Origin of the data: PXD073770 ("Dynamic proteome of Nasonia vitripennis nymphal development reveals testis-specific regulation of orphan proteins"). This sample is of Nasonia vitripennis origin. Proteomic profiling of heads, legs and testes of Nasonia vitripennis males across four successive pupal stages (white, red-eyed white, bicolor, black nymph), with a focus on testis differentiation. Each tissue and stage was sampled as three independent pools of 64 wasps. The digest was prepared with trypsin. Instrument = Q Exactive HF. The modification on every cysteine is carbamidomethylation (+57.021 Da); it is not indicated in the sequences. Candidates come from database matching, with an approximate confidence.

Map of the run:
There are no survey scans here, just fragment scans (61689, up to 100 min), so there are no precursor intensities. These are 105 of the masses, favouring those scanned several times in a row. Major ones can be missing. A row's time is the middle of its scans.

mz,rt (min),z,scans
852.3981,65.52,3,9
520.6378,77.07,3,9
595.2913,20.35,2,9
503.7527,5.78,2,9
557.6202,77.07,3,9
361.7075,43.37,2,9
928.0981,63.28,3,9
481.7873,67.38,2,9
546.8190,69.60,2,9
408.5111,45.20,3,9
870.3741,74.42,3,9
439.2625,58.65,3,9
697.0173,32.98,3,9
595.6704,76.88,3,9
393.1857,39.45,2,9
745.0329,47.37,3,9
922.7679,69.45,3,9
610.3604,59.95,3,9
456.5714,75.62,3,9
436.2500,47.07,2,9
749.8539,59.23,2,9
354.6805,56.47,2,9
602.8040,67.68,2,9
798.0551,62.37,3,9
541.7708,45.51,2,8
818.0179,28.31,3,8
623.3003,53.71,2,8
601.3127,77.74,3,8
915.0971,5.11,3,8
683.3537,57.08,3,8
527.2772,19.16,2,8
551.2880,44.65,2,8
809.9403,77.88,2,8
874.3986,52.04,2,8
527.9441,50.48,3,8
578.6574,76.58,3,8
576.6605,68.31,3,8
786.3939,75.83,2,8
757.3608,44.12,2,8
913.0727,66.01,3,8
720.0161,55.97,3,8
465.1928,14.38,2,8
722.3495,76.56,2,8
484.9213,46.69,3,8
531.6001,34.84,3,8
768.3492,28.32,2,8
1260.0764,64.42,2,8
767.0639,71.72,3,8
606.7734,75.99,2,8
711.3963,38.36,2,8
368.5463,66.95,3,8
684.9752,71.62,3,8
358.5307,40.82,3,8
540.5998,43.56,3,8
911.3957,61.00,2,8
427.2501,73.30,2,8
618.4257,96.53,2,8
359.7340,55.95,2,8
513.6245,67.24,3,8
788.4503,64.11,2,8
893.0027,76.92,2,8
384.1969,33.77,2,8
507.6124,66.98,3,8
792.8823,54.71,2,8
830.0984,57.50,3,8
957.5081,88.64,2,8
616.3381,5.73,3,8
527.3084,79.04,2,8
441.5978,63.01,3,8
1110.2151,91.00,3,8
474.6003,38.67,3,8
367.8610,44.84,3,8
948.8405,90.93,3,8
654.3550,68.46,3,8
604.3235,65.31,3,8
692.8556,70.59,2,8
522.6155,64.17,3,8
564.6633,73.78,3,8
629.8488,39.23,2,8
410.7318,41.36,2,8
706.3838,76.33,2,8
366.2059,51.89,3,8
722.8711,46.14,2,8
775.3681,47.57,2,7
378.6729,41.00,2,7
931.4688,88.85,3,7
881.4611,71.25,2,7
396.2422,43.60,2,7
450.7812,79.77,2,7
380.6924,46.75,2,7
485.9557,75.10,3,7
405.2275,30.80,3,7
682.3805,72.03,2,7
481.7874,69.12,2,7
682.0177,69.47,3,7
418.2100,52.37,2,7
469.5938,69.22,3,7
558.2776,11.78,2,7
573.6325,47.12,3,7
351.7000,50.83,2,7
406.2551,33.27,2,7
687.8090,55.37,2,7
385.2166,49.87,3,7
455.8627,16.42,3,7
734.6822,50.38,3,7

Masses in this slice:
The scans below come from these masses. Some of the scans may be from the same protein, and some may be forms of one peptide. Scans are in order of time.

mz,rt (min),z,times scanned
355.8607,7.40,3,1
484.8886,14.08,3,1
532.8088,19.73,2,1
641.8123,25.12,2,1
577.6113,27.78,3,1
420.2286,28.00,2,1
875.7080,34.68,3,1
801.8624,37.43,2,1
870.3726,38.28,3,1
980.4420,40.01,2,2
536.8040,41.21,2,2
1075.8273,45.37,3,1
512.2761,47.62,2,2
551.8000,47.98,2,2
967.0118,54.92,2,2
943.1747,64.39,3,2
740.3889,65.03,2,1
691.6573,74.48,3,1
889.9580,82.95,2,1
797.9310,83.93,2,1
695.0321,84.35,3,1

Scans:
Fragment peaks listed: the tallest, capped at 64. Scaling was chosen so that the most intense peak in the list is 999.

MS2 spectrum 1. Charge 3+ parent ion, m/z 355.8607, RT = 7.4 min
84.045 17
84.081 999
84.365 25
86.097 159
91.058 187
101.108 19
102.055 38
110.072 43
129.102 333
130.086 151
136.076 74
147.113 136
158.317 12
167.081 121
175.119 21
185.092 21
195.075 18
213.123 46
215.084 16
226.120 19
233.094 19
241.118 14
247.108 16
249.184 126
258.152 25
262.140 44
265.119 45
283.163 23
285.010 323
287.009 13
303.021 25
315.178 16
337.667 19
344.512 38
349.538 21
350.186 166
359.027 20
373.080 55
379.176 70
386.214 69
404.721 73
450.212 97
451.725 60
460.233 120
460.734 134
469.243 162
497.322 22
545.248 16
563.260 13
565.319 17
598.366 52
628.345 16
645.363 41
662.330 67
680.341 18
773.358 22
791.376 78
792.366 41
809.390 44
Best candidate: KEYNRIDK
Confidence: high, 99%
From: Serine/threonine-protein phosphatase 4 regulatory subunit 2 (A0A7M7GIS0)
Interpreted peaks:
84.045 17 immonium E-18
84.081 999 immonium K-17
84.365 25 ?
86.097 159 immonium L/I
91.058 187 ?
101.108 19 a1
102.055 38 immonium E
110.072 43 ?
129.102 333 y1-18
130.086 151 y1-17
136.076 74 immonium Y
147.113 136 y1
158.317 12 ?
167.081 121 ?
175.119 21 ?
185.092 21 ?
195.075 18 ?
213.123 46 ?
215.084 16 ?
226.120 19 ?
233.094 19 ?
241.118 14 b2-17
247.108 16 ?
249.184 126 ?
258.152 25 ?
262.140 44 y2
265.119 45 ?
283.163 23 ?
285.010 323 ?
287.009 13 ?
303.021 25 ?
315.178 16 ?
337.667 19 b5-17^2
344.512 38 ?
349.538 21 ?
350.186 166 p-17^3
359.027 20 ?
373.080 55 ?
379.176 70 ?
386.214 69 ?
404.721 73 y6^2
450.212 97 ?
451.725 60 b7-17^2
460.233 120 b7^2
460.734 134 y7-17^2
469.243 162 y7^2
497.322 22 ?
545.248 16 ?
563.260 13 internal EYNR
565.319 17 ?
598.366 52 ?
628.345 16 y5-17
645.363 41 y5
662.330 67 ?
680.341 18 ?
773.358 22 ?
791.376 78 ?
792.366 41 ?
809.390 44 ?

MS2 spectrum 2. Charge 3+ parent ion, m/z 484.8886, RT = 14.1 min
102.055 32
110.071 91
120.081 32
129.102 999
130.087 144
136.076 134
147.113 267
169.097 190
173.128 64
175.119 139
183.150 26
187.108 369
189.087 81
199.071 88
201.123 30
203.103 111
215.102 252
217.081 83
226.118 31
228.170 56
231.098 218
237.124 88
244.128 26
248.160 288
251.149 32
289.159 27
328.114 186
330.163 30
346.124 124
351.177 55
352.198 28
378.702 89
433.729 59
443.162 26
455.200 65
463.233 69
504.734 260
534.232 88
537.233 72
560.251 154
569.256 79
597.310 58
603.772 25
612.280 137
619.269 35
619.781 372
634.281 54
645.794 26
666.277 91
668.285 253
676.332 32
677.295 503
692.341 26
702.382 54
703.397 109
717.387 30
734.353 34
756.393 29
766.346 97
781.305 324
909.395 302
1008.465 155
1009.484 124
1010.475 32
Best candidate: VDTEVKDECETK
Confidence: high, 99%
From: Serine/threonine-protein phosphatase 4 regulatory subunit 2 (A0A7M7GIS0)
Interpreted peaks:
102.055 32 immonium E
110.071 91 ?
120.081 32 ?
129.102 999 y1-18
130.087 144 y1-17
136.076 134 ?
147.113 267 y1
169.097 190 ?
173.128 64 ?
175.119 139 ?
183.150 26 ?
187.108 369 a2
189.087 81 internal DT-28
199.071 88 internal DT-18
201.123 30 ?
203.103 111 internal TE-28
215.102 252 b2
217.081 83 internal DT
226.118 31 ?
228.170 56 internal VK
231.098 218 internal TE
237.124 88 ?
244.128 26 internal KD
248.160 288 y2
251.149 32 ?
289.159 27 ?
328.114 186 internal DTE-18
330.163 30 internal TEV
346.124 124 internal DTE
351.177 55 ?
352.198 28 ?
378.702 89 ?
433.729 59 ?
443.162 26 ?
455.200 65 y7^2
463.233 69 ?
504.734 260 y8^2
534.232 88 ?
537.233 72 y4
560.251 154 y9-18^2
569.256 79 y9^2
597.310 58 ?
603.772 25 ?
612.280 137 ?
619.269 35 ?
619.781 372 y10^2
634.281 54 ?
645.794 26 ?
666.277 91 y5
668.285 253 y11-18^2
676.332 32 ?
677.295 503 y11^2
692.341 26 ?
702.382 54 ?
703.397 109 ?
717.387 30 ?
734.353 34 ?
756.393 29 ?
766.346 97 ?
781.305 324 y6
909.395 302 y7
1008.465 155 y8
1009.484 124 ?
1010.475 32 ?

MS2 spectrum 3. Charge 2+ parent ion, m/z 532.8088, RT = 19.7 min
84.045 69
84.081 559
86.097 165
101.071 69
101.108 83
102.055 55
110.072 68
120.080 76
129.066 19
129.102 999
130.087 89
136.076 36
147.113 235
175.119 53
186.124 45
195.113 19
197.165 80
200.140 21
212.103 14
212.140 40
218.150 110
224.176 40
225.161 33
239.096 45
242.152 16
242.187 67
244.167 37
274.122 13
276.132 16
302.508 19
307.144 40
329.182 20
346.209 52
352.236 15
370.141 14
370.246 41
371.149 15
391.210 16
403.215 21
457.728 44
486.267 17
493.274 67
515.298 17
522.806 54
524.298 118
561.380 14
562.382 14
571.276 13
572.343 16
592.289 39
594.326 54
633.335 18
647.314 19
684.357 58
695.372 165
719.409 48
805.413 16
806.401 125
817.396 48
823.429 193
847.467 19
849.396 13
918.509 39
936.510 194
Best candidate: KLQTTFQAK
Confidence: high, 99%
From: Serine/threonine-protein phosphatase 4 regulatory subunit 2 (A0A7M7GIS0)
Interpreted peaks:
84.045 69 immonium Q-17
84.081 559 immonium K-17
86.097 165 immonium L/I
101.071 69 immonium Q
101.108 83 a1
102.055 55 ?
110.072 68 ?
120.080 76 immonium F
129.066 19 ?
129.102 999 y1-18
130.087 89 y1-17
136.076 36 ?
147.113 235 y1
175.119 53 ?
186.124 45 ?
195.113 19 ?
197.165 80 ?
200.140 21 y2-18
212.103 14 ?
212.140 40 ?
218.150 110 y2
224.176 40 b2-18
225.161 33 b2-17
239.096 45 ?
242.152 16 internal LQ
242.187 67 b2
244.167 37 ?
274.122 13 ?
276.132 16 internal FQ
302.508 19 ?
307.144 40 ?
329.182 20 y3-17
346.209 52 y3
352.236 15 b3-18
370.141 14 ?
370.246 41 b3
371.149 15 ?
391.210 16 ?
403.215 21 y7-18^2
457.728 44 ?
486.267 17 ?
493.274 67 y4
515.298 17 ?
522.806 54 ?
524.298 118 p-17^2
561.380 14 ?
562.382 14 ?
571.276 13 ?
572.343 16 b5
592.289 39 ?
594.326 54 y5
633.335 18 ?
647.314 19 ?
684.357 58 ?
695.372 165 y6
719.409 48 b6
805.413 16 y7-18
806.401 125 y7-17
817.396 48 ?
823.429 193 y7
847.467 19 b7
849.396 13 ?
918.509 39 b8
936.510 194 y8

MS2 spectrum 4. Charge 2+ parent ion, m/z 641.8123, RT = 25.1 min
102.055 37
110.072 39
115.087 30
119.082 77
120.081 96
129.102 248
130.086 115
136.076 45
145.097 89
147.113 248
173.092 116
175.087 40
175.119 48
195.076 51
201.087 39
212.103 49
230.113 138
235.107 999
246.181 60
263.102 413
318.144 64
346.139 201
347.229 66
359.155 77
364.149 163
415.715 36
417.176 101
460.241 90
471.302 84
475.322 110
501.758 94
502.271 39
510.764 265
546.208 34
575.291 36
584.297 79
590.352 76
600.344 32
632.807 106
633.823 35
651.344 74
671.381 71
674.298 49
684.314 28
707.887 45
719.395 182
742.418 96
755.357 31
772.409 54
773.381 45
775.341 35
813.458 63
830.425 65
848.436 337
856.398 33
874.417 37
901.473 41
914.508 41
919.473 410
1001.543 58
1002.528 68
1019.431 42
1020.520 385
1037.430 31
Best candidate: DFTAEEDKTVK
Confidence: high, 99%
From: Serine/threonine-protein phosphatase 4 regulatory subunit 2 (A0A7M7GIS0)
Interpreted peaks:
102.055 37 immonium E
110.072 39 ?
115.087 30 ?
119.082 77 ?
120.081 96 immonium F
129.102 248 y1-18
130.086 115 y1-17
136.076 45 ?
145.097 89 internal TA-28
147.113 248 y1
173.092 116 internal TA
175.087 40 ?
175.119 48 ?
195.076 51 ?
201.087 39 internal AE
212.103 49 ?
230.113 138 ?
235.107 999 a2
246.181 60 y2
263.102 413 b2
318.144 64 ?
346.139 201 b3-18
347.229 66 y3
359.155 77 ?
364.149 163 b3
415.715 36 y7-18^2
417.176 101 b4-18
460.241 90 y8^2
471.302 84 ?
475.322 110 y4
501.758 94 y9-18^2
502.271 39 ?
510.764 265 y9^2
546.208 34 ?
575.291 36 y10-18^2
584.297 79 y10^2
590.352 76 y5
600.344 32 ?
632.807 106 p-18^2
633.823 35 ?
651.344 74 ?
671.381 71 ?
674.298 49 ?
684.314 28 ?
707.887 45 ?
719.395 182 y6
742.418 96 ?
755.357 31 ?
772.409 54 ?
773.381 45 ?
775.341 35 ?
813.458 63 ?
830.425 65 y7-18
848.436 337 y7
856.398 33 ?
874.417 37 ?
901.473 41 ?
914.508 41 ?
919.473 410 y8
1001.543 58 ?
1002.528 68 ?
1019.431 42 b9-18
1020.520 385 y9
1037.430 31 ?

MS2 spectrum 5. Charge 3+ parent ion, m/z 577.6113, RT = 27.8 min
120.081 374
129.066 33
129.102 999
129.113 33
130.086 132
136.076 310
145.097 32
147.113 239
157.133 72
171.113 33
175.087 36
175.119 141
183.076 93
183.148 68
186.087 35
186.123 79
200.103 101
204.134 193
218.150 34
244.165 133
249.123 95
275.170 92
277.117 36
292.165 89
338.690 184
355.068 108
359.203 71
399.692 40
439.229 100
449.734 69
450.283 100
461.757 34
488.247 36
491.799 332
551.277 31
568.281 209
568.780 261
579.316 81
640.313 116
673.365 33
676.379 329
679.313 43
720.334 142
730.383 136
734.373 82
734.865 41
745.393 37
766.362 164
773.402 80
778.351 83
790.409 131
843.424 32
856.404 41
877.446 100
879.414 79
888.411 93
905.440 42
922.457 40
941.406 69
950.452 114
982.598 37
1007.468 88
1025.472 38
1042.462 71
Best candidate: YKGQDSFDNPEFRK
Confidence: high, 99%
From: Fork-head domain-containing protein (A0A7M7T6Q7)
Interpreted peaks:
120.081 374 immonium F
129.066 33 ?
129.102 999 y1-18
129.113 33 immonium R
130.086 132 y1-17
136.076 310 immonium Y
145.097 32 ?
147.113 239 y1
157.133 72 ?
171.113 33 ?
175.087 36 ?
175.119 141 ?
183.076 93 ?
183.148 68 ?
186.087 35 ?
186.123 79 ?
200.103 101 ?
204.134 193 ?
218.150 34 ?
244.165 133 ?
249.123 95 ?
275.170 92 ?
277.117 36 ?
292.165 89 b2
338.690 184 y5^2
355.068 108 ?
359.203 71 ?
399.692 40 ?
439.229 100 ?
449.734 69 ?
450.283 100 y3
461.757 34 ?
488.247 36 ?
491.799 332 ?
551.277 31 ?
568.281 209 ?
568.780 261 ?
579.316 81 y4
640.313 116 ?
673.365 33 ?
676.379 329 y5
679.313 43 b6
720.334 142 y12^2
730.383 136 ?
734.373 82 ?
734.865 41 ?
745.393 37 ?
766.362 164 ?
773.402 80 y6-17
778.351 83 ?
790.409 131 y6
843.424 32 ?
856.404 41 ?
877.446 100 ?
879.414 79 ?
888.411 93 y7-17
905.440 42 y7
922.457 40 ?
941.406 69 b8
950.452 114 ?
982.598 37 ?
1007.468 88 ?
1025.472 38 ?
1042.462 71 ?

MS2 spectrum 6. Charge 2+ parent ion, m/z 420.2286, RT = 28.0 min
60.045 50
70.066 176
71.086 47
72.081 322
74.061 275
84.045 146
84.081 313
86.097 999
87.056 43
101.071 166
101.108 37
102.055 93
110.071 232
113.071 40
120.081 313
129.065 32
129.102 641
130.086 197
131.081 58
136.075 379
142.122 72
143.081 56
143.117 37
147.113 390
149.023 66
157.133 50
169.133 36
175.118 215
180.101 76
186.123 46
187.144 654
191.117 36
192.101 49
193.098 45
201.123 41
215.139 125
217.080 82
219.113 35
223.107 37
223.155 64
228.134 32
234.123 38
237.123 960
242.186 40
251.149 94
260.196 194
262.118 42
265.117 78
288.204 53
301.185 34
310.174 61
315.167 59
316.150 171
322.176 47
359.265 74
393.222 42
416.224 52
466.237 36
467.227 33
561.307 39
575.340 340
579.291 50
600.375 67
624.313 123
Best candidate: TYSEVLK
Confidence: high, 98%
From: Serine/threonine-protein phosphatase 4 regulatory subunit 2 (A0A7M7GIS0)
Interpreted peaks:
60.045 50 immonium S
70.066 176 ?
71.086 47 ?
72.081 322 immonium V
74.061 275 a1
84.045 146 immonium E-18
84.081 313 immonium K-17
86.097 999 immonium L/I
87.056 43 ?
101.071 166 ?
101.108 37 immonium K
102.055 93 immonium E
110.071 232 ?
113.071 40 ?
120.081 313 ?
129.065 32 ?
129.102 641 y1-18
130.086 197 y1-17
131.081 58 ?
136.075 379 immonium Y
142.122 72 ?
143.081 56 ?
143.117 37 ?
147.113 390 y1
149.023 66 ?
157.133 50 ?
169.133 36 ?
175.118 215 ?
180.101 76 ?
186.123 46 ?
187.144 654 ?
191.117 36 ?
192.101 49 ?
193.098 45 ?
201.123 41 ?
215.139 125 ?
217.080 82 internal SE
219.113 35 ?
223.107 37 ?
223.155 64 ?
228.134 32 ?
234.123 38 ?
237.123 960 a2
242.186 40 y2-18
251.149 94 ?
260.196 194 y2
262.118 42 ?
265.117 78 b2
288.204 53 ?
301.185 34 ?
310.174 61 ?
315.167 59 ?
316.150 171 internal SEV
322.176 47 ?
359.265 74 y3
393.222 42 ?
416.224 52 ?
466.237 36 ?
467.227 33 ?
561.307 39 ?
575.340 340 y5
579.291 50 ?
600.375 67 ?
624.313 123 ?

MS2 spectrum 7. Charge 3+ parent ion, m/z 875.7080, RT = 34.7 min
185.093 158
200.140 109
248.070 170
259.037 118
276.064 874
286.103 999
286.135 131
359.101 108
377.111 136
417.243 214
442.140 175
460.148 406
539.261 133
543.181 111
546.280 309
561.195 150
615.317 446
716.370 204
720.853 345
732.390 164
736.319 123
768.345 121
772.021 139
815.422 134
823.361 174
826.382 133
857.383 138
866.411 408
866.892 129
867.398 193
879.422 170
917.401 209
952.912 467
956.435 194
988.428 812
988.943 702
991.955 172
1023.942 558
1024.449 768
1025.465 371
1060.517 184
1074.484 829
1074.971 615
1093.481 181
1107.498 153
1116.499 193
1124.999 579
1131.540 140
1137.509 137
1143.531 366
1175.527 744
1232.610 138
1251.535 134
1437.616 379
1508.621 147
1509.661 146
Best candidate: DCTTTAAATSHAGENEEM(+15.99)SVENGVK
Confidence: high, 99%
From: Serine/threonine-protein phosphatase 4 regulatory subunit 2 (A0A7M7GIS0)
Interpreted peaks:
185.093 158 ?
200.140 109 ?
248.070 170 a2
259.037 118 ?
276.064 874 b2
286.103 999 ?
286.135 131 ?
359.101 108 b3-18
377.111 136 b3
417.243 214 y4
442.140 175 ?
460.148 406 b4-18
539.261 133 ?
543.181 111 ?
546.280 309 y5
561.195 150 b5-18
615.317 446 ?
716.370 204 ?
720.853 345 ?
732.390 164 y7
736.319 123 ?
768.345 121 ?
772.021 139 ?
815.422 134 y8-64
823.361 174 y15^2
826.382 133 ?
857.383 138 ?
866.411 408 ?
866.892 129 y16^2
867.398 193 y16^2 isotope
879.422 170 y8
917.401 209 y17^2
952.912 467 y18^2
956.435 194 y19-64^2
988.428 812 y19^2
988.943 702 ?
991.955 172 y20-64^2
1023.942 558 y20^2
1024.449 768 y20^2 isotope
1025.465 371 ?
1060.517 184 ?
1074.484 829 y21^2
1074.971 615 ?
1093.481 181 ?
1107.498 153 ?
1116.499 193 y22-17^2
1124.999 579 y22^2
1131.540 140 ?
1137.509 137 y10
1143.531 366 y23-64^2
1175.527 744 y23^2
1232.610 138 ?
1251.535 134 y11
1437.616 379 y13
1508.621 147 ?
1509.661 146 ?

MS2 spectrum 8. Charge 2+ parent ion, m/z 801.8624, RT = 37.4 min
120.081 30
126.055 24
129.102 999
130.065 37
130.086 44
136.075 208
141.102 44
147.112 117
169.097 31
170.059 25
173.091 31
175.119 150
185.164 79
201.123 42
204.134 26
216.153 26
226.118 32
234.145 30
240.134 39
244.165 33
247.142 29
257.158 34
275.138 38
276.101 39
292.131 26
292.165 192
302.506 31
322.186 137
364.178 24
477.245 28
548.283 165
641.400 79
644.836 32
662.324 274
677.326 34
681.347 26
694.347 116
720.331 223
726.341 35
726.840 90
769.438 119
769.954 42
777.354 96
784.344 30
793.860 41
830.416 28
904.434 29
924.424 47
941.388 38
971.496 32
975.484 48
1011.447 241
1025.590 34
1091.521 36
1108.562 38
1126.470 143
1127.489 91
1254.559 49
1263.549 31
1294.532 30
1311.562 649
Relative to scan 5, this peptide measures about 128.10 Da lighter. The peaks in common include scan 5's b2 and b8. Moved by the same mass: that scan's y3 to 322.19 (y2 here), y5 to 548.28 (y4 here), y7 to 777.35 (y6 here).
Best candidate: YKGQDSFDNPEFR
Confidence: high, 99%
From: Fork-head domain-containing protein (A0A7M7T6Q7)
Interpreted peaks:
120.081 30 immonium F
126.055 24 ?
129.102 999 ?
130.065 37 ?
130.086 44 ?
136.075 208 immonium Y
141.102 44 ?
147.112 117 ?
169.097 31 ?
170.059 25 ?
173.091 31 ?
175.119 150 y1
185.164 79 ?
201.123 42 ?
204.134 26 ?
216.153 26 ?
226.118 32 ?
234.145 30 ?
240.134 39 ?
244.165 33 ?
247.142 29 ?
257.158 34 ?
275.138 38 b2-17
276.101 39 ?
292.131 26 ?
292.165 192 b2
302.506 31 ?
322.186 137 y2
364.178 24 ?
477.245 28 b4
548.283 165 y4
641.400 79 ?
644.836 32 ?
662.324 274 y5
677.326 34 ?
681.347 26 ?
694.347 116 ?
720.331 223 y12^2
726.341 35 ?
726.840 90 ?
769.438 119 ?
769.954 42 ?
777.354 96 y6
784.344 30 ?
793.860 41 ?
830.416 28 ?
904.434 29 ?
924.424 47 y7
941.388 38 b8
971.496 32 ?
975.484 48 ?
1011.447 241 y8
1025.590 34 ?
1091.521 36 ?
1108.562 38 ?
1126.470 143 y9
1127.489 91 ?
1254.559 49 y10
1263.549 31 b11-18
1294.532 30 y11-17
1311.562 649 y11

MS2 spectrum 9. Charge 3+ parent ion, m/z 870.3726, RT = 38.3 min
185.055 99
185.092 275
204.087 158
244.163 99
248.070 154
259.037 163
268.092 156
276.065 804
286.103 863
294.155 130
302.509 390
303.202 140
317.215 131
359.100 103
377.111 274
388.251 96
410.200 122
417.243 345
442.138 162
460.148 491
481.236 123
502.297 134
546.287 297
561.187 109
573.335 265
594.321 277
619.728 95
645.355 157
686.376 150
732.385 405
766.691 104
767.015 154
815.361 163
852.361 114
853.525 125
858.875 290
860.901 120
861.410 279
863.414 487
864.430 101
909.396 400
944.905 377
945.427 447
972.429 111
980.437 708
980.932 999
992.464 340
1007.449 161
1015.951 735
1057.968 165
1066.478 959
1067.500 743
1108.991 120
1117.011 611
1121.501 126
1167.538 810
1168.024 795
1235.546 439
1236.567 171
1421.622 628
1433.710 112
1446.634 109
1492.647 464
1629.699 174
Relative to scan 7, this peptide measures about 16.01 Da lighter. Recurring here: that scan's b2, b3, y4, y5 and y7. Moved by the same mass, divided by the ion's charge: that scan's y8 to 863.41, y10 to 1121.50, y11 to 1235.55, y13 to 1421.62, y15^2 to 815.36.
Best candidate: DCTTTAAATSHAGENEEMSVENGVK
Confidence: high, 99%
From: Serine/threonine-protein phosphatase 4 regulatory subunit 2 (A0A7M7GIS0)
Interpreted peaks:
185.055 99 ?
185.092 275 ?
204.087 158 ?
244.163 99 ?
248.070 154 a2
259.037 163 ?
268.092 156 ?
276.065 804 b2
286.103 863 ?
294.155 130 ?
302.509 390 ?
303.202 140 y3
317.215 131 ?
359.100 103 b3-18
377.111 274 b3
388.251 96 ?
410.200 122 ?
417.243 345 y4
442.138 162 ?
460.148 491 b4-18
481.236 123 ?
502.297 134 ?
546.287 297 y5
561.187 109 b5-18
573.335 265 ?
594.321 277 ?
619.728 95 ?
645.355 157 y6
686.376 150 ?
732.385 405 y7
766.691 104 ?
767.015 154 ?
815.361 163 y15^2
852.361 114 ?
853.525 125 ?
858.875 290 y16^2
860.901 120 ?
861.410 279 ?
863.414 487 y8
864.430 101 ?
909.396 400 y17^2
944.905 377 y18^2
945.427 447 ?
972.429 111 ?
980.437 708 y19^2
980.932 999 y19^2 isotope
992.464 340 y9
1007.449 161 y20-17^2
1015.951 735 y20^2
1057.968 165 y21-17^2
1066.478 959 y21^2
1067.500 743 ?
1108.991 120 ?
1117.011 611 y22^2
1121.501 126 y10
1167.538 810 y23^2
1168.024 795 ?
1235.546 439 y11
1236.567 171 ?
1421.622 628 y13
1433.710 112 ?
1446.634 109 ?
1492.647 464 y14
1629.699 174 y15

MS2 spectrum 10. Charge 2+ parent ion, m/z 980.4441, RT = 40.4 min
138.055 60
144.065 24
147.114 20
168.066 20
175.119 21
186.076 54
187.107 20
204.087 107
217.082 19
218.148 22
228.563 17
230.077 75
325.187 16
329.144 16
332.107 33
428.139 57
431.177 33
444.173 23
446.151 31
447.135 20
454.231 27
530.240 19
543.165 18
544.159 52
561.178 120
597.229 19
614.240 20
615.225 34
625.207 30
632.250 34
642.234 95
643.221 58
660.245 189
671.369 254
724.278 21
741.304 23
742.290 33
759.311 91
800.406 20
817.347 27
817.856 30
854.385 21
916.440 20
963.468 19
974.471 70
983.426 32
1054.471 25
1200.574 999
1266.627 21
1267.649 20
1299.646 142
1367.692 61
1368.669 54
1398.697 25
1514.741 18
Best candidate: NDSEDVVPESSEPQVEAK at M+1
Confidence: high, 99%
From: Serine/threonine-protein phosphatase 4 regulatory subunit 2 (A0A7M7GIS0)
Interpreted peaks:
138.055 60 ?
144.065 24 ?
147.114 20 y1
168.066 20 ?
175.119 21 ?
186.076 54 ?
187.107 20 ?
204.087 107 ?
217.082 19 internal SE
218.148 22 y2
228.563 17 ?
230.077 75 b2
325.187 16 internal PQV
329.144 16 ?
332.107 33 internal DSE
428.139 57 b4-18
431.177 33 internal SEDV
444.173 23 ?
446.151 31 b4
447.135 20 internal DSED
454.231 27 internal EPQV
530.240 19 ?
543.165 18 b5-18
544.159 52 b5-17
561.178 120 b5
597.229 19 ?
614.240 20 ?
615.225 34 ?
625.207 30 ?
632.250 34 a6
642.234 95 b6-18
643.221 58 b6-17
660.245 189 b6
671.369 254 y6
724.278 21 ?
741.304 23 b7-18
742.290 33 b7-17
759.311 91 b7
800.406 20 y7
817.347 27 ?
817.856 30 ?
854.385 21 ?
916.440 20 ?
963.468 19 ?
974.471 70 y9
983.426 32 ?
1054.471 25 ?
1200.574 999 y11
1266.627 21 ?
1267.649 20 ?
1299.646 142 y12
1367.692 61 ?
1368.669 54 ?
1398.697 25 y13
1514.741 18 ?

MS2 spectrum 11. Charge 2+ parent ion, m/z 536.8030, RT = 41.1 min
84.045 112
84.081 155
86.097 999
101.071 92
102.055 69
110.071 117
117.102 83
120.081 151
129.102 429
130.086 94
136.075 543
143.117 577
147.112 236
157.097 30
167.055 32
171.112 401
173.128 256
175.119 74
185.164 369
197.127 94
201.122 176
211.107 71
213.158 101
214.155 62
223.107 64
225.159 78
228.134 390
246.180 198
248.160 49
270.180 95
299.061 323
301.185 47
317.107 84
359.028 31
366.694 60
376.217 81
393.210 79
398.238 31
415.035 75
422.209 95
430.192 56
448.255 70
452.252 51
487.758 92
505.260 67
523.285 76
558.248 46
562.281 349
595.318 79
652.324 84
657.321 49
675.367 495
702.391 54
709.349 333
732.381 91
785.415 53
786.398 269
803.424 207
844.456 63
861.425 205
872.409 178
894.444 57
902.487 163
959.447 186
Best candidate: GIVQISNDVK
Confidence: high, 99%
From: Acetyltransferase component of pyruvate dehydrogenase complex (100122952, A0A7M7QK68)
Interpreted peaks:
84.045 112 immonium Q-17
84.081 155 immonium K-17
86.097 999 immonium L/I
101.071 92 immonium Q
102.055 69 ?
110.071 117 ?
117.102 83 ?
120.081 151 ?
129.102 429 y1-18
130.086 94 y1-17
136.075 543 ?
143.117 577 a2
147.112 236 y1
157.097 30 ?
167.055 32 ?
171.112 401 b2
173.128 256 internal IS-28
175.119 74 ?
185.164 369 internal IV-28
197.127 94 ?
201.122 176 internal IS
211.107 71 ?
213.158 101 internal IV
214.155 62 ?
223.107 64 ?
225.159 78 ?
228.134 390 internal VQ
246.180 198 y2
248.160 49 ?
270.180 95 b3
299.061 323 ?
301.185 47 ?
317.107 84 internal SND
359.028 31 ?
366.694 60 ?
376.217 81 ?
393.210 79 y7-18^2
398.238 31 b4
415.035 75 ?
422.209 95 ?
430.192 56 internal ISND
448.255 70 ?
452.252 51 ?
487.758 92 ?
505.260 67 ?
523.285 76 ?
558.248 46 ?
562.281 349 y5
595.318 79 ?
652.324 84 ?
657.321 49 ?
675.367 495 y6
702.391 54 ?
709.349 333 ?
732.381 91 ?
785.415 53 y7-18
786.398 269 y7-17
803.424 207 y7
844.456 63 ?
861.425 205 ?
872.409 178 ?
894.444 57 ?
902.487 163 y8
959.447 186 ?

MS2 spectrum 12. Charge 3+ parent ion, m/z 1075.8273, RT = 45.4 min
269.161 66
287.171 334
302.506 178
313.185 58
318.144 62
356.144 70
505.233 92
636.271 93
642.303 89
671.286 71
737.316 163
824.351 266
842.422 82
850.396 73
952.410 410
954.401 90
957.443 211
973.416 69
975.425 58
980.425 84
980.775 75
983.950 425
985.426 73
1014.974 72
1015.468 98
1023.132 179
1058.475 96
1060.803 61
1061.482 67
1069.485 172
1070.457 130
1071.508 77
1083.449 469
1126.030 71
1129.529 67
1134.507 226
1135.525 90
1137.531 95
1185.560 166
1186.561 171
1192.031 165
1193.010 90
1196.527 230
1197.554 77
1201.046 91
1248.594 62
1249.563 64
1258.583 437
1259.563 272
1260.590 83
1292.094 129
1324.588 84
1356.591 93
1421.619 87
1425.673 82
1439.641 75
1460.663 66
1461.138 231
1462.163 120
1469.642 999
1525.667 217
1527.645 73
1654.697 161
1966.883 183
Best candidate: TGKPEESIDTAEPSKESNQLMQSTMSNER at M+1
Confidence: high, 99%
From: Serine/threonine-protein phosphatase 4 regulatory subunit 2 (A0A7M7GIS0)
Interpreted peaks:
269.161 66 b3-18
287.171 334 b3
302.506 178 ?
313.185 58 internal PSK
318.144 62 ?
356.144 70 internal PEE
505.233 92 y4
636.271 93 y5
642.303 89 b6
671.286 71 internal PEESID
737.316 163 y6
824.351 266 y7
842.422 82 b8
850.396 73 b16^2
952.410 410 y8
954.401 90 ?
957.443 211 b9
973.416 69 ?
975.425 58 y17-17^2
980.425 84 ?
980.775 75 ?
983.950 425 y17^2
985.426 73 ?
1014.974 72 b19^2
1015.468 98 b19^2 isotope
1023.132 179 ?
1058.475 96 b10
1060.803 61 ?
1061.482 67 ?
1069.485 172 p-18^3
1070.457 130 ?
1071.508 77 b20^2
1083.449 469 y9
1126.030 71 ?
1129.529 67 b11
1134.507 226 y20^2
1135.525 90 ?
1137.531 95 ?
1185.560 166 ?
1186.561 171 ?
1192.031 165 y21^2
1193.010 90 ?
1196.527 230 y10
1197.554 77 ?
1201.046 91 b22^2
1248.594 62 ?
1249.563 64 ?
1258.583 437 b12
1259.563 272 ?
1260.590 83 ?
1292.094 129 y23^2
1324.588 84 y11
1356.591 93 y24^2
1421.619 87 y12-17
1425.673 82 ?
1439.641 75 ?
1460.663 66 y26-18^2
1461.138 231 b27^2
1462.163 120 ?
1469.642 999 y26^2
1525.667 217 y13
1527.645 73 ?
1654.697 161 y14
1966.883 183 y17

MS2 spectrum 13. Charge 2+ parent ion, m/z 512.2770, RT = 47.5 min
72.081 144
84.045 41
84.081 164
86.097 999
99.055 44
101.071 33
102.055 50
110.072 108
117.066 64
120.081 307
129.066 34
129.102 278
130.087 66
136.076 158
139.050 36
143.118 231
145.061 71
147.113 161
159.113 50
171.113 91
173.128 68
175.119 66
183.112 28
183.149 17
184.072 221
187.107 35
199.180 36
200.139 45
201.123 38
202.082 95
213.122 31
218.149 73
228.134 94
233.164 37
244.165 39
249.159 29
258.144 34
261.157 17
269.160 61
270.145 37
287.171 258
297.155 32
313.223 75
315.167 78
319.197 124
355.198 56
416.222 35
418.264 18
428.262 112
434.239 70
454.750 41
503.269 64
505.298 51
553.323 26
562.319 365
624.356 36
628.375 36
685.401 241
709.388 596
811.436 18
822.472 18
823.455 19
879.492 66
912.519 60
Best candidate: GSGLFGSVTAK
Confidence: high, 99%
From: Acetyltransferase component of pyruvate dehydrogenase complex (100122952, A0A7M7QK68)
Interpreted peaks:
72.081 144 immonium V
84.045 41 ?
84.081 164 immonium K-17
86.097 999 immonium L/I
99.055 44 ?
101.071 33 ?
102.055 50 ?
110.072 108 ?
117.066 64 a2
120.081 307 immonium F
129.066 34 ?
129.102 278 y1-18
130.087 66 y1-17
136.076 158 ?
139.050 36 ?
143.118 231 internal GL-28
145.061 71 b2
147.113 161 y1
159.113 50 internal SV-28
171.113 91 internal GL
173.128 68 ?
175.119 66 ?
183.112 28 ?
183.149 17 ?
184.072 221 b3-18
187.107 35 internal SV
199.180 36 ?
200.139 45 y2-18
201.123 38 y2-17
202.082 95 b3
213.122 31 ?
218.149 73 y2
228.134 94 ?
233.164 37 internal LF-28
244.165 39 ?
249.159 29 ?
258.144 34 internal SGL
261.157 17 internal LF
269.160 61 ?
270.145 37 ?
287.171 258 a4
297.155 32 b4-18
313.223 75 ?
315.167 78 b4
319.197 124 y3
355.198 56 y7^2
416.222 35 ?
418.264 18 y4
428.262 112 ?
434.239 70 ?
454.750 41 ?
503.269 64 p-18^2
505.298 51 y5
553.323 26 ?
562.319 365 y6
624.356 36 ?
628.375 36 ?
685.401 241 ?
709.388 596 y7
811.436 18 ?
822.472 18 y8
823.455 19 ?
879.492 66 y9
912.519 60 ?

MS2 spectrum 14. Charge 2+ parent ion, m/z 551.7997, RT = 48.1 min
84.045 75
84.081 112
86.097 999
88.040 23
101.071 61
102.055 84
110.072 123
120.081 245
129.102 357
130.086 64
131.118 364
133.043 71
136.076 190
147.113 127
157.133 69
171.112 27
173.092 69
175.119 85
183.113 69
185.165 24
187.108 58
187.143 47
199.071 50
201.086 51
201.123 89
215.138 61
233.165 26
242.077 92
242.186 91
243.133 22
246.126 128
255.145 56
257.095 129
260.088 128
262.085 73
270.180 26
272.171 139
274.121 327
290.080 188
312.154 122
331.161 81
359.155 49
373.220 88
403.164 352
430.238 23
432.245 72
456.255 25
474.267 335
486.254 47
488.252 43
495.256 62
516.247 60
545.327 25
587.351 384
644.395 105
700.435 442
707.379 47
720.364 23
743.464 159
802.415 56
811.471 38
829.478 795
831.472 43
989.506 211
Best candidate: ICELLTTPR
Confidence: high, 99%
From: Serine/threonine-protein phosphatase 4 regulatory subunit 2 (A0A7M7GIS0)
Interpreted peaks:
84.045 75 immonium E-18
84.081 112 ?
86.097 999 immonium L/I
88.040 23 ?
101.071 61 ?
102.055 84 immonium E
110.072 123 ?
120.081 245 ?
129.102 357 ?
130.086 64 ?
131.118 364 ?
133.043 71 immonium C(cam)
136.076 190 ?
147.113 127 ?
157.133 69 ?
171.112 27 ?
173.092 69 ?
175.119 85 y1
183.113 69 ?
185.165 24 ?
187.108 58 ?
187.143 47 internal LT-28
199.071 50 ?
201.086 51 ?
201.123 89 ?
215.138 61 internal LT
233.165 26 ?
242.077 92 ?
242.186 91 ?
243.133 22 internal EL
246.126 128 a2
255.145 56 y2-17
257.095 129 ?
260.088 128 ?
262.085 73 internal CE-28
270.180 26 ?
272.171 139 y2
274.121 327 b2
290.080 188 internal CE
312.154 122 ?
331.161 81 ?
359.155 49 ?
373.220 88 y3
403.164 352 b3
430.238 23 ?
432.245 72 ?
456.255 25 y4-18
474.267 335 y4
486.254 47 y8-18^2
488.252 43 a4
495.256 62 y8^2
516.247 60 b4
545.327 25 ?
587.351 384 y5
644.395 105 ?
700.435 442 y6
707.379 47 ?
720.364 23 ?
743.464 159 ?
802.415 56 ?
811.471 38 y7-18
829.478 795 y7
831.472 43 ?
989.506 211 y8
Looks chimeric with: GSDVVVLGVEK [z=2] - y1 147.11, b3 260.09, b4 359.16, y4 432.25, y5 545.33, y6 644.40, y7 743.46

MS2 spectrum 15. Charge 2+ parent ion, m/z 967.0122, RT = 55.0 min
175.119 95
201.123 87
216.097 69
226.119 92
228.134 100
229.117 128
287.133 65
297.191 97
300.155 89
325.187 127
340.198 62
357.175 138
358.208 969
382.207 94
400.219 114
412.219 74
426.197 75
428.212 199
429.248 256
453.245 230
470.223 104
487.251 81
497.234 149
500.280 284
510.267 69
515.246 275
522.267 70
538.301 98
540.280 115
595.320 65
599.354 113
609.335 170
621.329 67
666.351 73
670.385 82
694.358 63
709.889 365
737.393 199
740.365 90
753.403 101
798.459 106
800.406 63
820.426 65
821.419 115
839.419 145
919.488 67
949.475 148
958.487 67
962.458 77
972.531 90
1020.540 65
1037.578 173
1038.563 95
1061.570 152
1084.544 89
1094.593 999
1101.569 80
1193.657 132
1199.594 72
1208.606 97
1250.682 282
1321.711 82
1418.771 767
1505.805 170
Best candidate: DLAGASPAGVGAPAGAAVAAPGGK
Confidence: high, 99%
From: Acetyltransferase component of pyruvate dehydrogenase complex (100122952, A0A7M7QK68)
Interpreted peaks:
175.119 95 ?
201.123 87 a2
216.097 69 internal GAS
226.119 92 internal PAG
228.134 100 internal AGV
229.117 128 b2
287.133 65 internal AGAS
297.191 97 ?
300.155 89 b3
325.187 127 internal PAGV
340.198 62 y4-18
357.175 138 b4
358.208 969 y4
382.207 94 internal PAGVG
400.219 114 a5
412.219 74 y5-17
426.197 75 ?
428.212 199 b5
429.248 256 y5
453.245 230 internal PAGVGA
470.223 104 ?
487.251 81 a6
497.234 149 b6-18
500.280 284 y6
510.267 69 ?
515.246 275 b6
522.267 70 ?
538.301 98 ?
540.280 115 ?
595.320 65 ?
599.354 113 y7
609.335 170 ?
621.329 67 ?
666.351 73 ?
670.385 82 y8
694.358 63 ?
709.889 365 y18^2
737.393 199 ?
740.365 90 b9
753.403 101 y19^2
798.459 106 y10
800.406 63 ?
820.426 65 ?
821.419 115 b10-18
839.419 145 b10
919.488 67 ?
949.475 148 b12-18
958.487 67 p-17^2
962.458 77 ?
972.531 90 ?
1020.540 65 y13-17
1037.578 173 y13
1038.563 95 ?
1061.570 152 ?
1084.544 89 ?
1094.593 999 y14
1101.569 80 ?
1193.657 132 y15
1199.594 72 ?
1208.606 97 ?
1250.682 282 y16
1321.711 82 y17
1418.771 767 y18
1505.805 170 y19

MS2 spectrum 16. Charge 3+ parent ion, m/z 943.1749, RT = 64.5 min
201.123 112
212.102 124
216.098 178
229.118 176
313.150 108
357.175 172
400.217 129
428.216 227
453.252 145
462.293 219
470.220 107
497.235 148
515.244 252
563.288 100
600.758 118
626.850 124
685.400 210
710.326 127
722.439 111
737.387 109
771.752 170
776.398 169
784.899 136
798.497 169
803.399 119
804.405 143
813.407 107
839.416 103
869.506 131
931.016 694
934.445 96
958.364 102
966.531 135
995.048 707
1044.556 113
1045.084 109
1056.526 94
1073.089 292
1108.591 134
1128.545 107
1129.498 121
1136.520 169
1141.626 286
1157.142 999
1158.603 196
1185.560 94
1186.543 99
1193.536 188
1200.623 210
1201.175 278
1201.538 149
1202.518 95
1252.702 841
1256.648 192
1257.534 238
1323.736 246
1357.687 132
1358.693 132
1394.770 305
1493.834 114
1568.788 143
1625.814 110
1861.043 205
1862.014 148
Against scan 15, this peptide measures about 894.49 Da heavier. Recurring here: that scan's b2, b4, b5, b6 and b10. Shifted by that mass, divided by the ion's charge: that scan's y4 to 1252.70 (y12 here), y5 to 1323.74 (y13 here), y6 to 1394.77 (y14 here), y7 to 1493.83 (y15 here), y18^2 to 1157.14 (y26^2 here).
Best candidate: DLAGASPAGVGAPAGAAVAAPGGKDIPISNVR
Confidence: fairly high, 90%
From: Acetyltransferase component of pyruvate dehydrogenase complex (100122952, A0A7M7QK68)
Interpreted peaks:
201.123 112 a2
212.102 124 internal PGG
216.098 178 internal GAS
229.118 176 b2
313.150 108 internal GASP
357.175 172 b4
400.217 129 a5
428.216 227 b5
453.252 145 ?
462.293 219 ?
470.220 107 ?
497.235 148 b6-18
515.244 252 b6
563.288 100 ?
600.758 118 ?
626.850 124 y12^2
685.400 210 y6
710.326 127 ?
722.439 111 ?
737.387 109 ?
771.752 170 ?
776.398 169 ?
784.899 136 ?
798.497 169 y7
803.399 119 ?
804.405 143 ?
813.407 107 ?
839.416 103 b10
869.506 131 ?
931.016 694 y20^2
934.445 96 ?
958.364 102 ?
966.531 135 y21^2
995.048 707 y22^2
1044.556 113 ?
1045.084 109 ?
1056.526 94 ?
1073.089 292 y24^2
1108.591 134 y25^2
1128.545 107 ?
1129.498 121 ?
1136.520 169 ?
1141.626 286 ?
1157.142 999 y26^2
1158.603 196 ?
1185.560 94 ?
1186.543 99 ?
1193.536 188 ?
1200.623 210 ?
1201.175 278 ?
1201.538 149 ?
1202.518 95 ?
1252.702 841 y12
1256.648 192 ?
1257.534 238 ?
1323.736 246 y13
1357.687 132 ?
1358.693 132 ?
1394.770 305 y14
1493.834 114 y15
1568.788 143 ?
1625.814 110 ?
1861.043 205 y20
1862.014 148 ?

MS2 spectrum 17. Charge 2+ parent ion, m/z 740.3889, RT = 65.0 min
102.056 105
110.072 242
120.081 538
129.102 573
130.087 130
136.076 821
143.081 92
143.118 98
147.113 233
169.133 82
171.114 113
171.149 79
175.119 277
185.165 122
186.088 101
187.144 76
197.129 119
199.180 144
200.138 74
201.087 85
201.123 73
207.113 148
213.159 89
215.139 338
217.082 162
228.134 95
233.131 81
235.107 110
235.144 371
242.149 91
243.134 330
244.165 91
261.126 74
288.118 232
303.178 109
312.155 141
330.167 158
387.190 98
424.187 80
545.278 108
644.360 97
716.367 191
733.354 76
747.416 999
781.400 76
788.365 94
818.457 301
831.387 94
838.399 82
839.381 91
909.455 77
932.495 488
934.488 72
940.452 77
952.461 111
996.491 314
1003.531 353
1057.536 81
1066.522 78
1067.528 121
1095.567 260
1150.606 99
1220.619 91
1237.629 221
Best candidate: LESFANAPFTVQR
Confidence: fairly high, 90%
From: Serine/threonine-protein phosphatase 4 regulatory subunit 2 (A0A7M7GIS0)
Interpreted peaks:
102.056 105 immonium E
110.072 242 ?
120.081 538 immonium F
129.102 573 ?
130.087 130 ?
136.076 821 ?
143.081 92 ?
143.118 98 ?
147.113 233 ?
169.133 82 ?
171.114 113 ?
171.149 79 ?
175.119 277 y1
185.165 122 ?
186.088 101 ?
187.144 76 ?
197.129 119 ?
199.180 144 ?
200.138 74 ?
201.087 85 ?
201.123 73 ?
207.113 148 ?
213.159 89 ?
215.139 338 a2
217.082 162 ?
228.134 95 ?
233.131 81 ?
235.107 110 ?
235.144 371 ?
242.149 91 ?
243.134 330 b2
244.165 91 ?
261.126 74 ?
288.118 232 ?
303.178 109 y2
312.155 141 b3-18
330.167 158 b3
387.190 98 ?
424.187 80 ?
545.278 108 ?
644.360 97 ?
716.367 191 ?
733.354 76 b7
747.416 999 y6
781.400 76 ?
788.365 94 ?
818.457 301 y7
831.387 94 ?
838.399 82 ?
839.381 91 ?
909.455 77 ?
932.495 488 y8
934.488 72 ?
940.452 77 ?
952.461 111 ?
996.491 314 ?
1003.531 353 y9
1057.536 81 ?
1066.522 78 ?
1067.528 121 ?
1095.567 260 ?
1150.606 99 y10
1220.619 91 y11-17
1237.629 221 y11

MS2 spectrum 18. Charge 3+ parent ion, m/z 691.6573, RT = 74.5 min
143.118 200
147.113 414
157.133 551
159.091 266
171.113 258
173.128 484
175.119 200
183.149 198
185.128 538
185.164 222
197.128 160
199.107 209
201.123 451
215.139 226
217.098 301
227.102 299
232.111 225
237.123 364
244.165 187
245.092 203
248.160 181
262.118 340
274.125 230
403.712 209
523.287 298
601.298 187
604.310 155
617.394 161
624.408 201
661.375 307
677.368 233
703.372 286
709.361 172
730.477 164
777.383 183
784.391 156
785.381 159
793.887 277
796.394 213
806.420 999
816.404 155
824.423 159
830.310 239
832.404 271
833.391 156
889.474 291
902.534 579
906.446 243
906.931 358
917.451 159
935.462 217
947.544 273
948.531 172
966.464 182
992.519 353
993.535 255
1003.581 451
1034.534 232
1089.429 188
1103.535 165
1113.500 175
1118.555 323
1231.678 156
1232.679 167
Best candidate: FNEEEFDKVEPWFQTK
Confidence: high, 99%
From: Fork-head domain-containing protein (A0A7M7T6Q7)
Interpreted peaks:
143.118 200 ?
147.113 414 y1
157.133 551 ?
159.091 266 immonium W
171.113 258 ?
173.128 484 ?
175.119 200 ?
183.149 198 ?
185.128 538 ?
185.164 222 ?
197.128 160 ?
199.107 209 ?
201.123 451 ?
215.139 226 ?
217.098 301 ?
227.102 299 ?
232.111 225 ?
237.123 364 ?
244.165 187 ?
245.092 203 b2-17
248.160 181 y2
262.118 340 b2
274.125 230 ?
403.712 209 y6^2
523.287 298 y4
601.298 187 ?
604.310 155 ?
617.394 161 ?
624.408 201 ?
661.375 307 ?
677.368 233 ?
703.372 286 ?
709.361 172 y5
730.477 164 ?
777.383 183 y12^2
784.391 156 ?
785.381 159 ?
793.887 277 ?
796.394 213 ?
806.420 999 y6
816.404 155 ?
824.423 159 ?
830.310 239 ?
832.404 271 ?
833.391 156 y13-17^2
889.474 291 ?
902.534 579 ?
906.446 243 ?
906.931 358 ?
917.451 159 y7-18
935.462 217 y7
947.544 273 ?
948.531 172 ?
966.464 182 ?
992.519 353 ?
993.535 255 ?
1003.581 451 ?
1034.534 232 y8
1089.429 188 ?
1103.535 165 ?
1113.500 175 ?
1118.555 323 ?
1231.678 156 ?
1232.679 167 ?

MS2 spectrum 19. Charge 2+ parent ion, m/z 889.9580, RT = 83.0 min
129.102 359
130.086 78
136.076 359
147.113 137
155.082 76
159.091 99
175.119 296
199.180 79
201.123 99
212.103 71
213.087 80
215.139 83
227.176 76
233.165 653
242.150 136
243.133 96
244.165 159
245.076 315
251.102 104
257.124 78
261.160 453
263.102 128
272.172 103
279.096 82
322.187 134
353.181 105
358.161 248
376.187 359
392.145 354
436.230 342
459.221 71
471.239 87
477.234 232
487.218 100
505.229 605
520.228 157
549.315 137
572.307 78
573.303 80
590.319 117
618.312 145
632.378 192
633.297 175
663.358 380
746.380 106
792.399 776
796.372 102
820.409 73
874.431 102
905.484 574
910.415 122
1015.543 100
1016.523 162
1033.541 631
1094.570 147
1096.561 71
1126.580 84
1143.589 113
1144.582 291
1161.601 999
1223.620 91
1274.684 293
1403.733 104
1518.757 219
Best candidate: IFDEIQQIENINFR
Confidence: high, 99%
From: Fork-head domain-containing protein (A0A7M7T6Q7)
Interpreted peaks:
129.102 359 ?
130.086 78 ?
136.076 359 ?
147.113 137 ?
155.082 76 ?
159.091 99 ?
175.119 296 y1
199.180 79 ?
201.123 99 ?
212.103 71 ?
213.087 80 ?
215.139 83 internal EI-28
227.176 76 ?
233.165 653 a2
242.150 136 internal IQ
243.133 96 internal EI
244.165 159 ?
245.076 315 internal DE
251.102 104 ?
257.124 78 internal QQ
261.160 453 b2
263.102 128 internal FD
272.172 103 ?
279.096 82 ?
322.187 134 y2
353.181 105 ?
358.161 248 internal DEI
376.187 359 b3
392.145 354 internal FDE
436.230 342 y3
459.221 71 ?
471.239 87 ?
477.234 232 a4
487.218 100 b4-18
505.229 605 b4
520.228 157 ?
549.315 137 y4
572.307 78 ?
573.303 80 ?
590.319 117 a5
618.312 145 b5
632.378 192 ?
633.297 175 ?
663.358 380 y5
746.380 106 ?
792.399 776 y6
796.372 102 ?
820.409 73 ?
874.431 102 b7
905.484 574 y7
910.415 122 ?
1015.543 100 ?
1016.523 162 y8-17
1033.541 631 y8
1094.570 147 ?
1096.561 71 ?
1126.580 84 ?
1143.589 113 y9-18
1144.582 291 y9-17
1161.601 999 y9
1223.620 91 ?
1274.684 293 y10
1403.733 104 y11
1518.757 219 y12

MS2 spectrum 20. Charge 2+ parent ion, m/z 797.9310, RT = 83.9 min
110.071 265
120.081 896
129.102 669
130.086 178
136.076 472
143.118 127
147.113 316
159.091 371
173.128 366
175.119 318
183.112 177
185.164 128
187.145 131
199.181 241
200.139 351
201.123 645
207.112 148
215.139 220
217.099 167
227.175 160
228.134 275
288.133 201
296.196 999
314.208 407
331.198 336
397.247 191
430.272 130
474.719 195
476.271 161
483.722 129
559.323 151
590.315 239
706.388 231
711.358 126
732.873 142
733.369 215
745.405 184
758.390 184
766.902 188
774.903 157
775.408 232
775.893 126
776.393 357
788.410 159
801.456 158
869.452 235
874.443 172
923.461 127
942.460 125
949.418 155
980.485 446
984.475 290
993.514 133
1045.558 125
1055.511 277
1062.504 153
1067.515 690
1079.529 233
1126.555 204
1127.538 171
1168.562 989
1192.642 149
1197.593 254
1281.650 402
Best candidate: LSILTSGFWNSIEK
Confidence: high, 99%
From: Fork-head domain-containing protein (A0A7M7T6Q7)
Interpreted peaks:
110.071 265 ?
120.081 896 immonium F
129.102 669 y1-18
130.086 178 y1-17
136.076 472 ?
143.118 127 ?
147.113 316 y1
159.091 371 immonium W
173.128 366 a2
175.119 318 ?
183.112 177 b2-18
185.164 128 ?
187.145 131 internal LT-28
199.181 241 internal IL-28
200.139 351 ?
201.123 645 b2
207.112 148 ?
215.139 220 internal LT
217.099 167 ?
227.175 160 internal IL
228.134 275 ?
288.133 201 ?
296.196 999 b3-18
314.208 407 b3
331.198 336 ?
397.247 191 ?
430.272 130 ?
474.719 195 ?
476.271 161 y4
483.722 129 ?
559.323 151 ?
590.315 239 y5
706.388 231 ?
711.358 126 ?
732.873 142 y13-17^2
733.369 215 y13-17^2 isotope
745.405 184 ?
758.390 184 y6-18
766.902 188 ?
774.903 157 ?
775.408 232 ?
775.893 126 ?
776.393 357 y6
788.410 159 ?
801.456 158 b8-18
869.452 235 ?
874.443 172 ?
923.461 127 y7
942.460 125 ?
949.418 155 ?
980.485 446 y8
984.475 290 ?
993.514 133 ?
1045.558 125 ?
1055.511 277 ?
1062.504 153 ?
1067.515 690 y9
1079.529 233 ?
1126.555 204 ?
1127.538 171 ?
1168.562 989 y10
1192.642 149 ?
1197.593 254 ?
1281.650 402 y11

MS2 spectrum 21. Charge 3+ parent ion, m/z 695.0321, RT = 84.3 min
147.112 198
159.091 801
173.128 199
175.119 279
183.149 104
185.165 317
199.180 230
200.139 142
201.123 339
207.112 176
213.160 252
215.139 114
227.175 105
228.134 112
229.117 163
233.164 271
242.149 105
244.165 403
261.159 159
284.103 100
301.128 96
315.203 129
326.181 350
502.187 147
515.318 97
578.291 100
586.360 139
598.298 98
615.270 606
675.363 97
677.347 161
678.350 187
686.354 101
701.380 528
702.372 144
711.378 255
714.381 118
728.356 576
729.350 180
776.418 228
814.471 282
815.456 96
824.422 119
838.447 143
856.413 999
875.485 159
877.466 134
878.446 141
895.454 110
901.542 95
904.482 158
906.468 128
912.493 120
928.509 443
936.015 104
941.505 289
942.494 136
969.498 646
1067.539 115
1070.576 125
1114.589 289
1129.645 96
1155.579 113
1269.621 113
Best candidate: DRDDLIQIWNIDASLAPK
Confidence: high, 99%
From: Eukaryotic translation initiation factor 4E type 3 (A0A7M7PZ63)
Interpreted peaks:
147.112 198 y1
159.091 801 immonium W
173.128 199 internal SL-28
175.119 279 ?
183.149 104 ?
185.165 317 ?
199.180 230 internal LI-28
200.139 142 internal NI-28
201.123 339 internal SL
207.112 176 ?
213.160 252 ?
215.139 114 ?
227.175 105 internal LI
228.134 112 internal NI
229.117 163 internal DL
233.164 271 ?
242.149 105 internal IQ
244.165 403 y2
261.159 159 ?
284.103 100 ?
301.128 96 internal WN
315.203 129 y3
326.181 350 ?
502.187 147 b4
515.318 97 y5
578.291 100 b9^2
586.360 139 y6
598.298 98 ?
615.270 606 b5
675.363 97 ?
677.347 161 ?
678.350 187 ?
686.354 101 ?
701.380 528 y7
702.372 144 ?
711.378 255 ?
714.381 118 ?
728.356 576 b6
729.350 180 ?
776.418 228 ?
814.471 282 y8
815.456 96 ?
824.422 119 ?
838.447 143 ?
856.413 999 b7
875.485 159 ?
877.466 134 ?
878.446 141 ?
895.454 110 ?
901.542 95 ?
904.482 158 ?
906.468 128 y16^2
912.493 120 ?
928.509 443 y9
936.015 104 ?
941.505 289 a8
942.494 136 ?
969.498 646 b8
1067.539 115 ?
1070.576 125 ?
1114.589 289 y10
1129.645 96 ?
1155.579 113 b9
1269.621 113 b10

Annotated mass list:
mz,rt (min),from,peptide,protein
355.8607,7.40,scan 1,KEYNRIDK,Serine/threonine-protein phosphatase 4 regulatory subunit 2 (A0A7M7GIS0)
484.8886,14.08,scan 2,VDTEVKDECETK,Serine/threonine-protein phosphatase 4 regulatory subunit 2 (A0A7M7GIS0)
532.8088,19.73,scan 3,KLQTTFQAK,Serine/threonine-protein phosphatase 4 regulatory subunit 2 (A0A7M7GIS0)
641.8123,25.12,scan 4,DFTAEEDKTVK,Serine/threonine-protein phosphatase 4 regulatory subunit 2 (A0A7M7GIS0)
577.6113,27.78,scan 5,YKGQDSFDNPEFRK,Fork-head domain-containing protein (A0A7M7T6Q7)
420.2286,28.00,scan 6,TYSEVLK,Serine/threonine-protein phosphatase 4 regulatory subunit 2 (A0A7M7GIS0)
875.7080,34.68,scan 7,DCTTTAAATSHAGENEEM(+15.99)SVENGVK,Serine/threonine-protein phosphatase 4 regulatory subunit 2 (A0A7M7GIS0)
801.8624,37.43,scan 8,YKGQDSFDNPEFR,Fork-head domain-containing protein (A0A7M7T6Q7)
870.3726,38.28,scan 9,DCTTTAAATSHAGENEEMSVENGVK,Serine/threonine-protein phosphatase 4 regulatory subunit 2 (A0A7M7GIS0)
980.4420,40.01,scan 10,NDSEDVVPESSEPQVEAK at M+1,Serine/threonine-protein phosphatase 4 regulatory subunit 2 (A0A7M7GIS0)
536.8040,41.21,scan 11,GIVQISNDVK,Acetyltransferase component of pyruvate dehydrogenase complex (A0A7M7QK68)
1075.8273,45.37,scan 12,TGKPEESIDTAEPSKESNQLMQSTMSNER at M+1,Serine/threonine-protein phosphatase 4 regulatory subunit 2 (A0A7M7GIS0)
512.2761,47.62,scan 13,GSGLFGSVTAK,Acetyltransferase component of pyruvate dehydrogenase complex (A0A7M7QK68)
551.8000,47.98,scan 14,ICELLTTPR,Serine/threonine-protein phosphatase 4 regulatory subunit 2 (A0A7M7GIS0)
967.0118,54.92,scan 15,DLAGASPAGVGAPAGAAVAAPGGK,Acetyltransferase component of pyruvate dehydrogenase complex (A0A7M7QK68)
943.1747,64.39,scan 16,DLAGASPAGVGAPAGAAVAAPGGKDIPISNVR,Acetyltransferase component of pyruvate dehydrogenase complex (A0A7M7QK68)
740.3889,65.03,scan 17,LESFANAPFTVQR,Serine/threonine-protein phosphatase 4 regulatory subunit 2 (A0A7M7GIS0)
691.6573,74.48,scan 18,FNEEEFDKVEPWFQTK,Fork-head domain-containing protein (A0A7M7T6Q7)
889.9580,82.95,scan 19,IFDEIQQIENINFR,Fork-head domain-containing protein (A0A7M7T6Q7)
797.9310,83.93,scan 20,LSILTSGFWNSIEK,Fork-head domain-containing protein (A0A7M7T6Q7)
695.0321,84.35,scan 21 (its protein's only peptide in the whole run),DRDDLIQIWNIDASLAPK,Eukaryotic translation initiation factor 4E type 3 (A0A7M7PZ63) (rests on one peptide)

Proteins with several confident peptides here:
- Scans 1, 2, 3, 4, 6, 7, 9, 10, 12, 14 and 17: 10 peptides of Serine/threonine-protein phosphatase 4 regulatory subunit 2 (A0A7M7GIS0). These scans cover residues 92-121, 178-202, 303-358 and 426-455 of its 636 residues.
- Scans 5, 8, 18, 19 and 20: 5 peptides of Fork-head domain-containing protein (A0A7M7T6Q7). These scans cover residues 1078-1091, 1205-1218, 1280-1295 and 1484-1497 of its 1820 residues.
- Scans 11, 13, 15 and 16: 4 peptides of Acetyltransferase component of pyruvate dehydrogenase complex (100122952, A0A7M7QK68). These scans cover residues 228-270 and 375-384 of its 489 residues.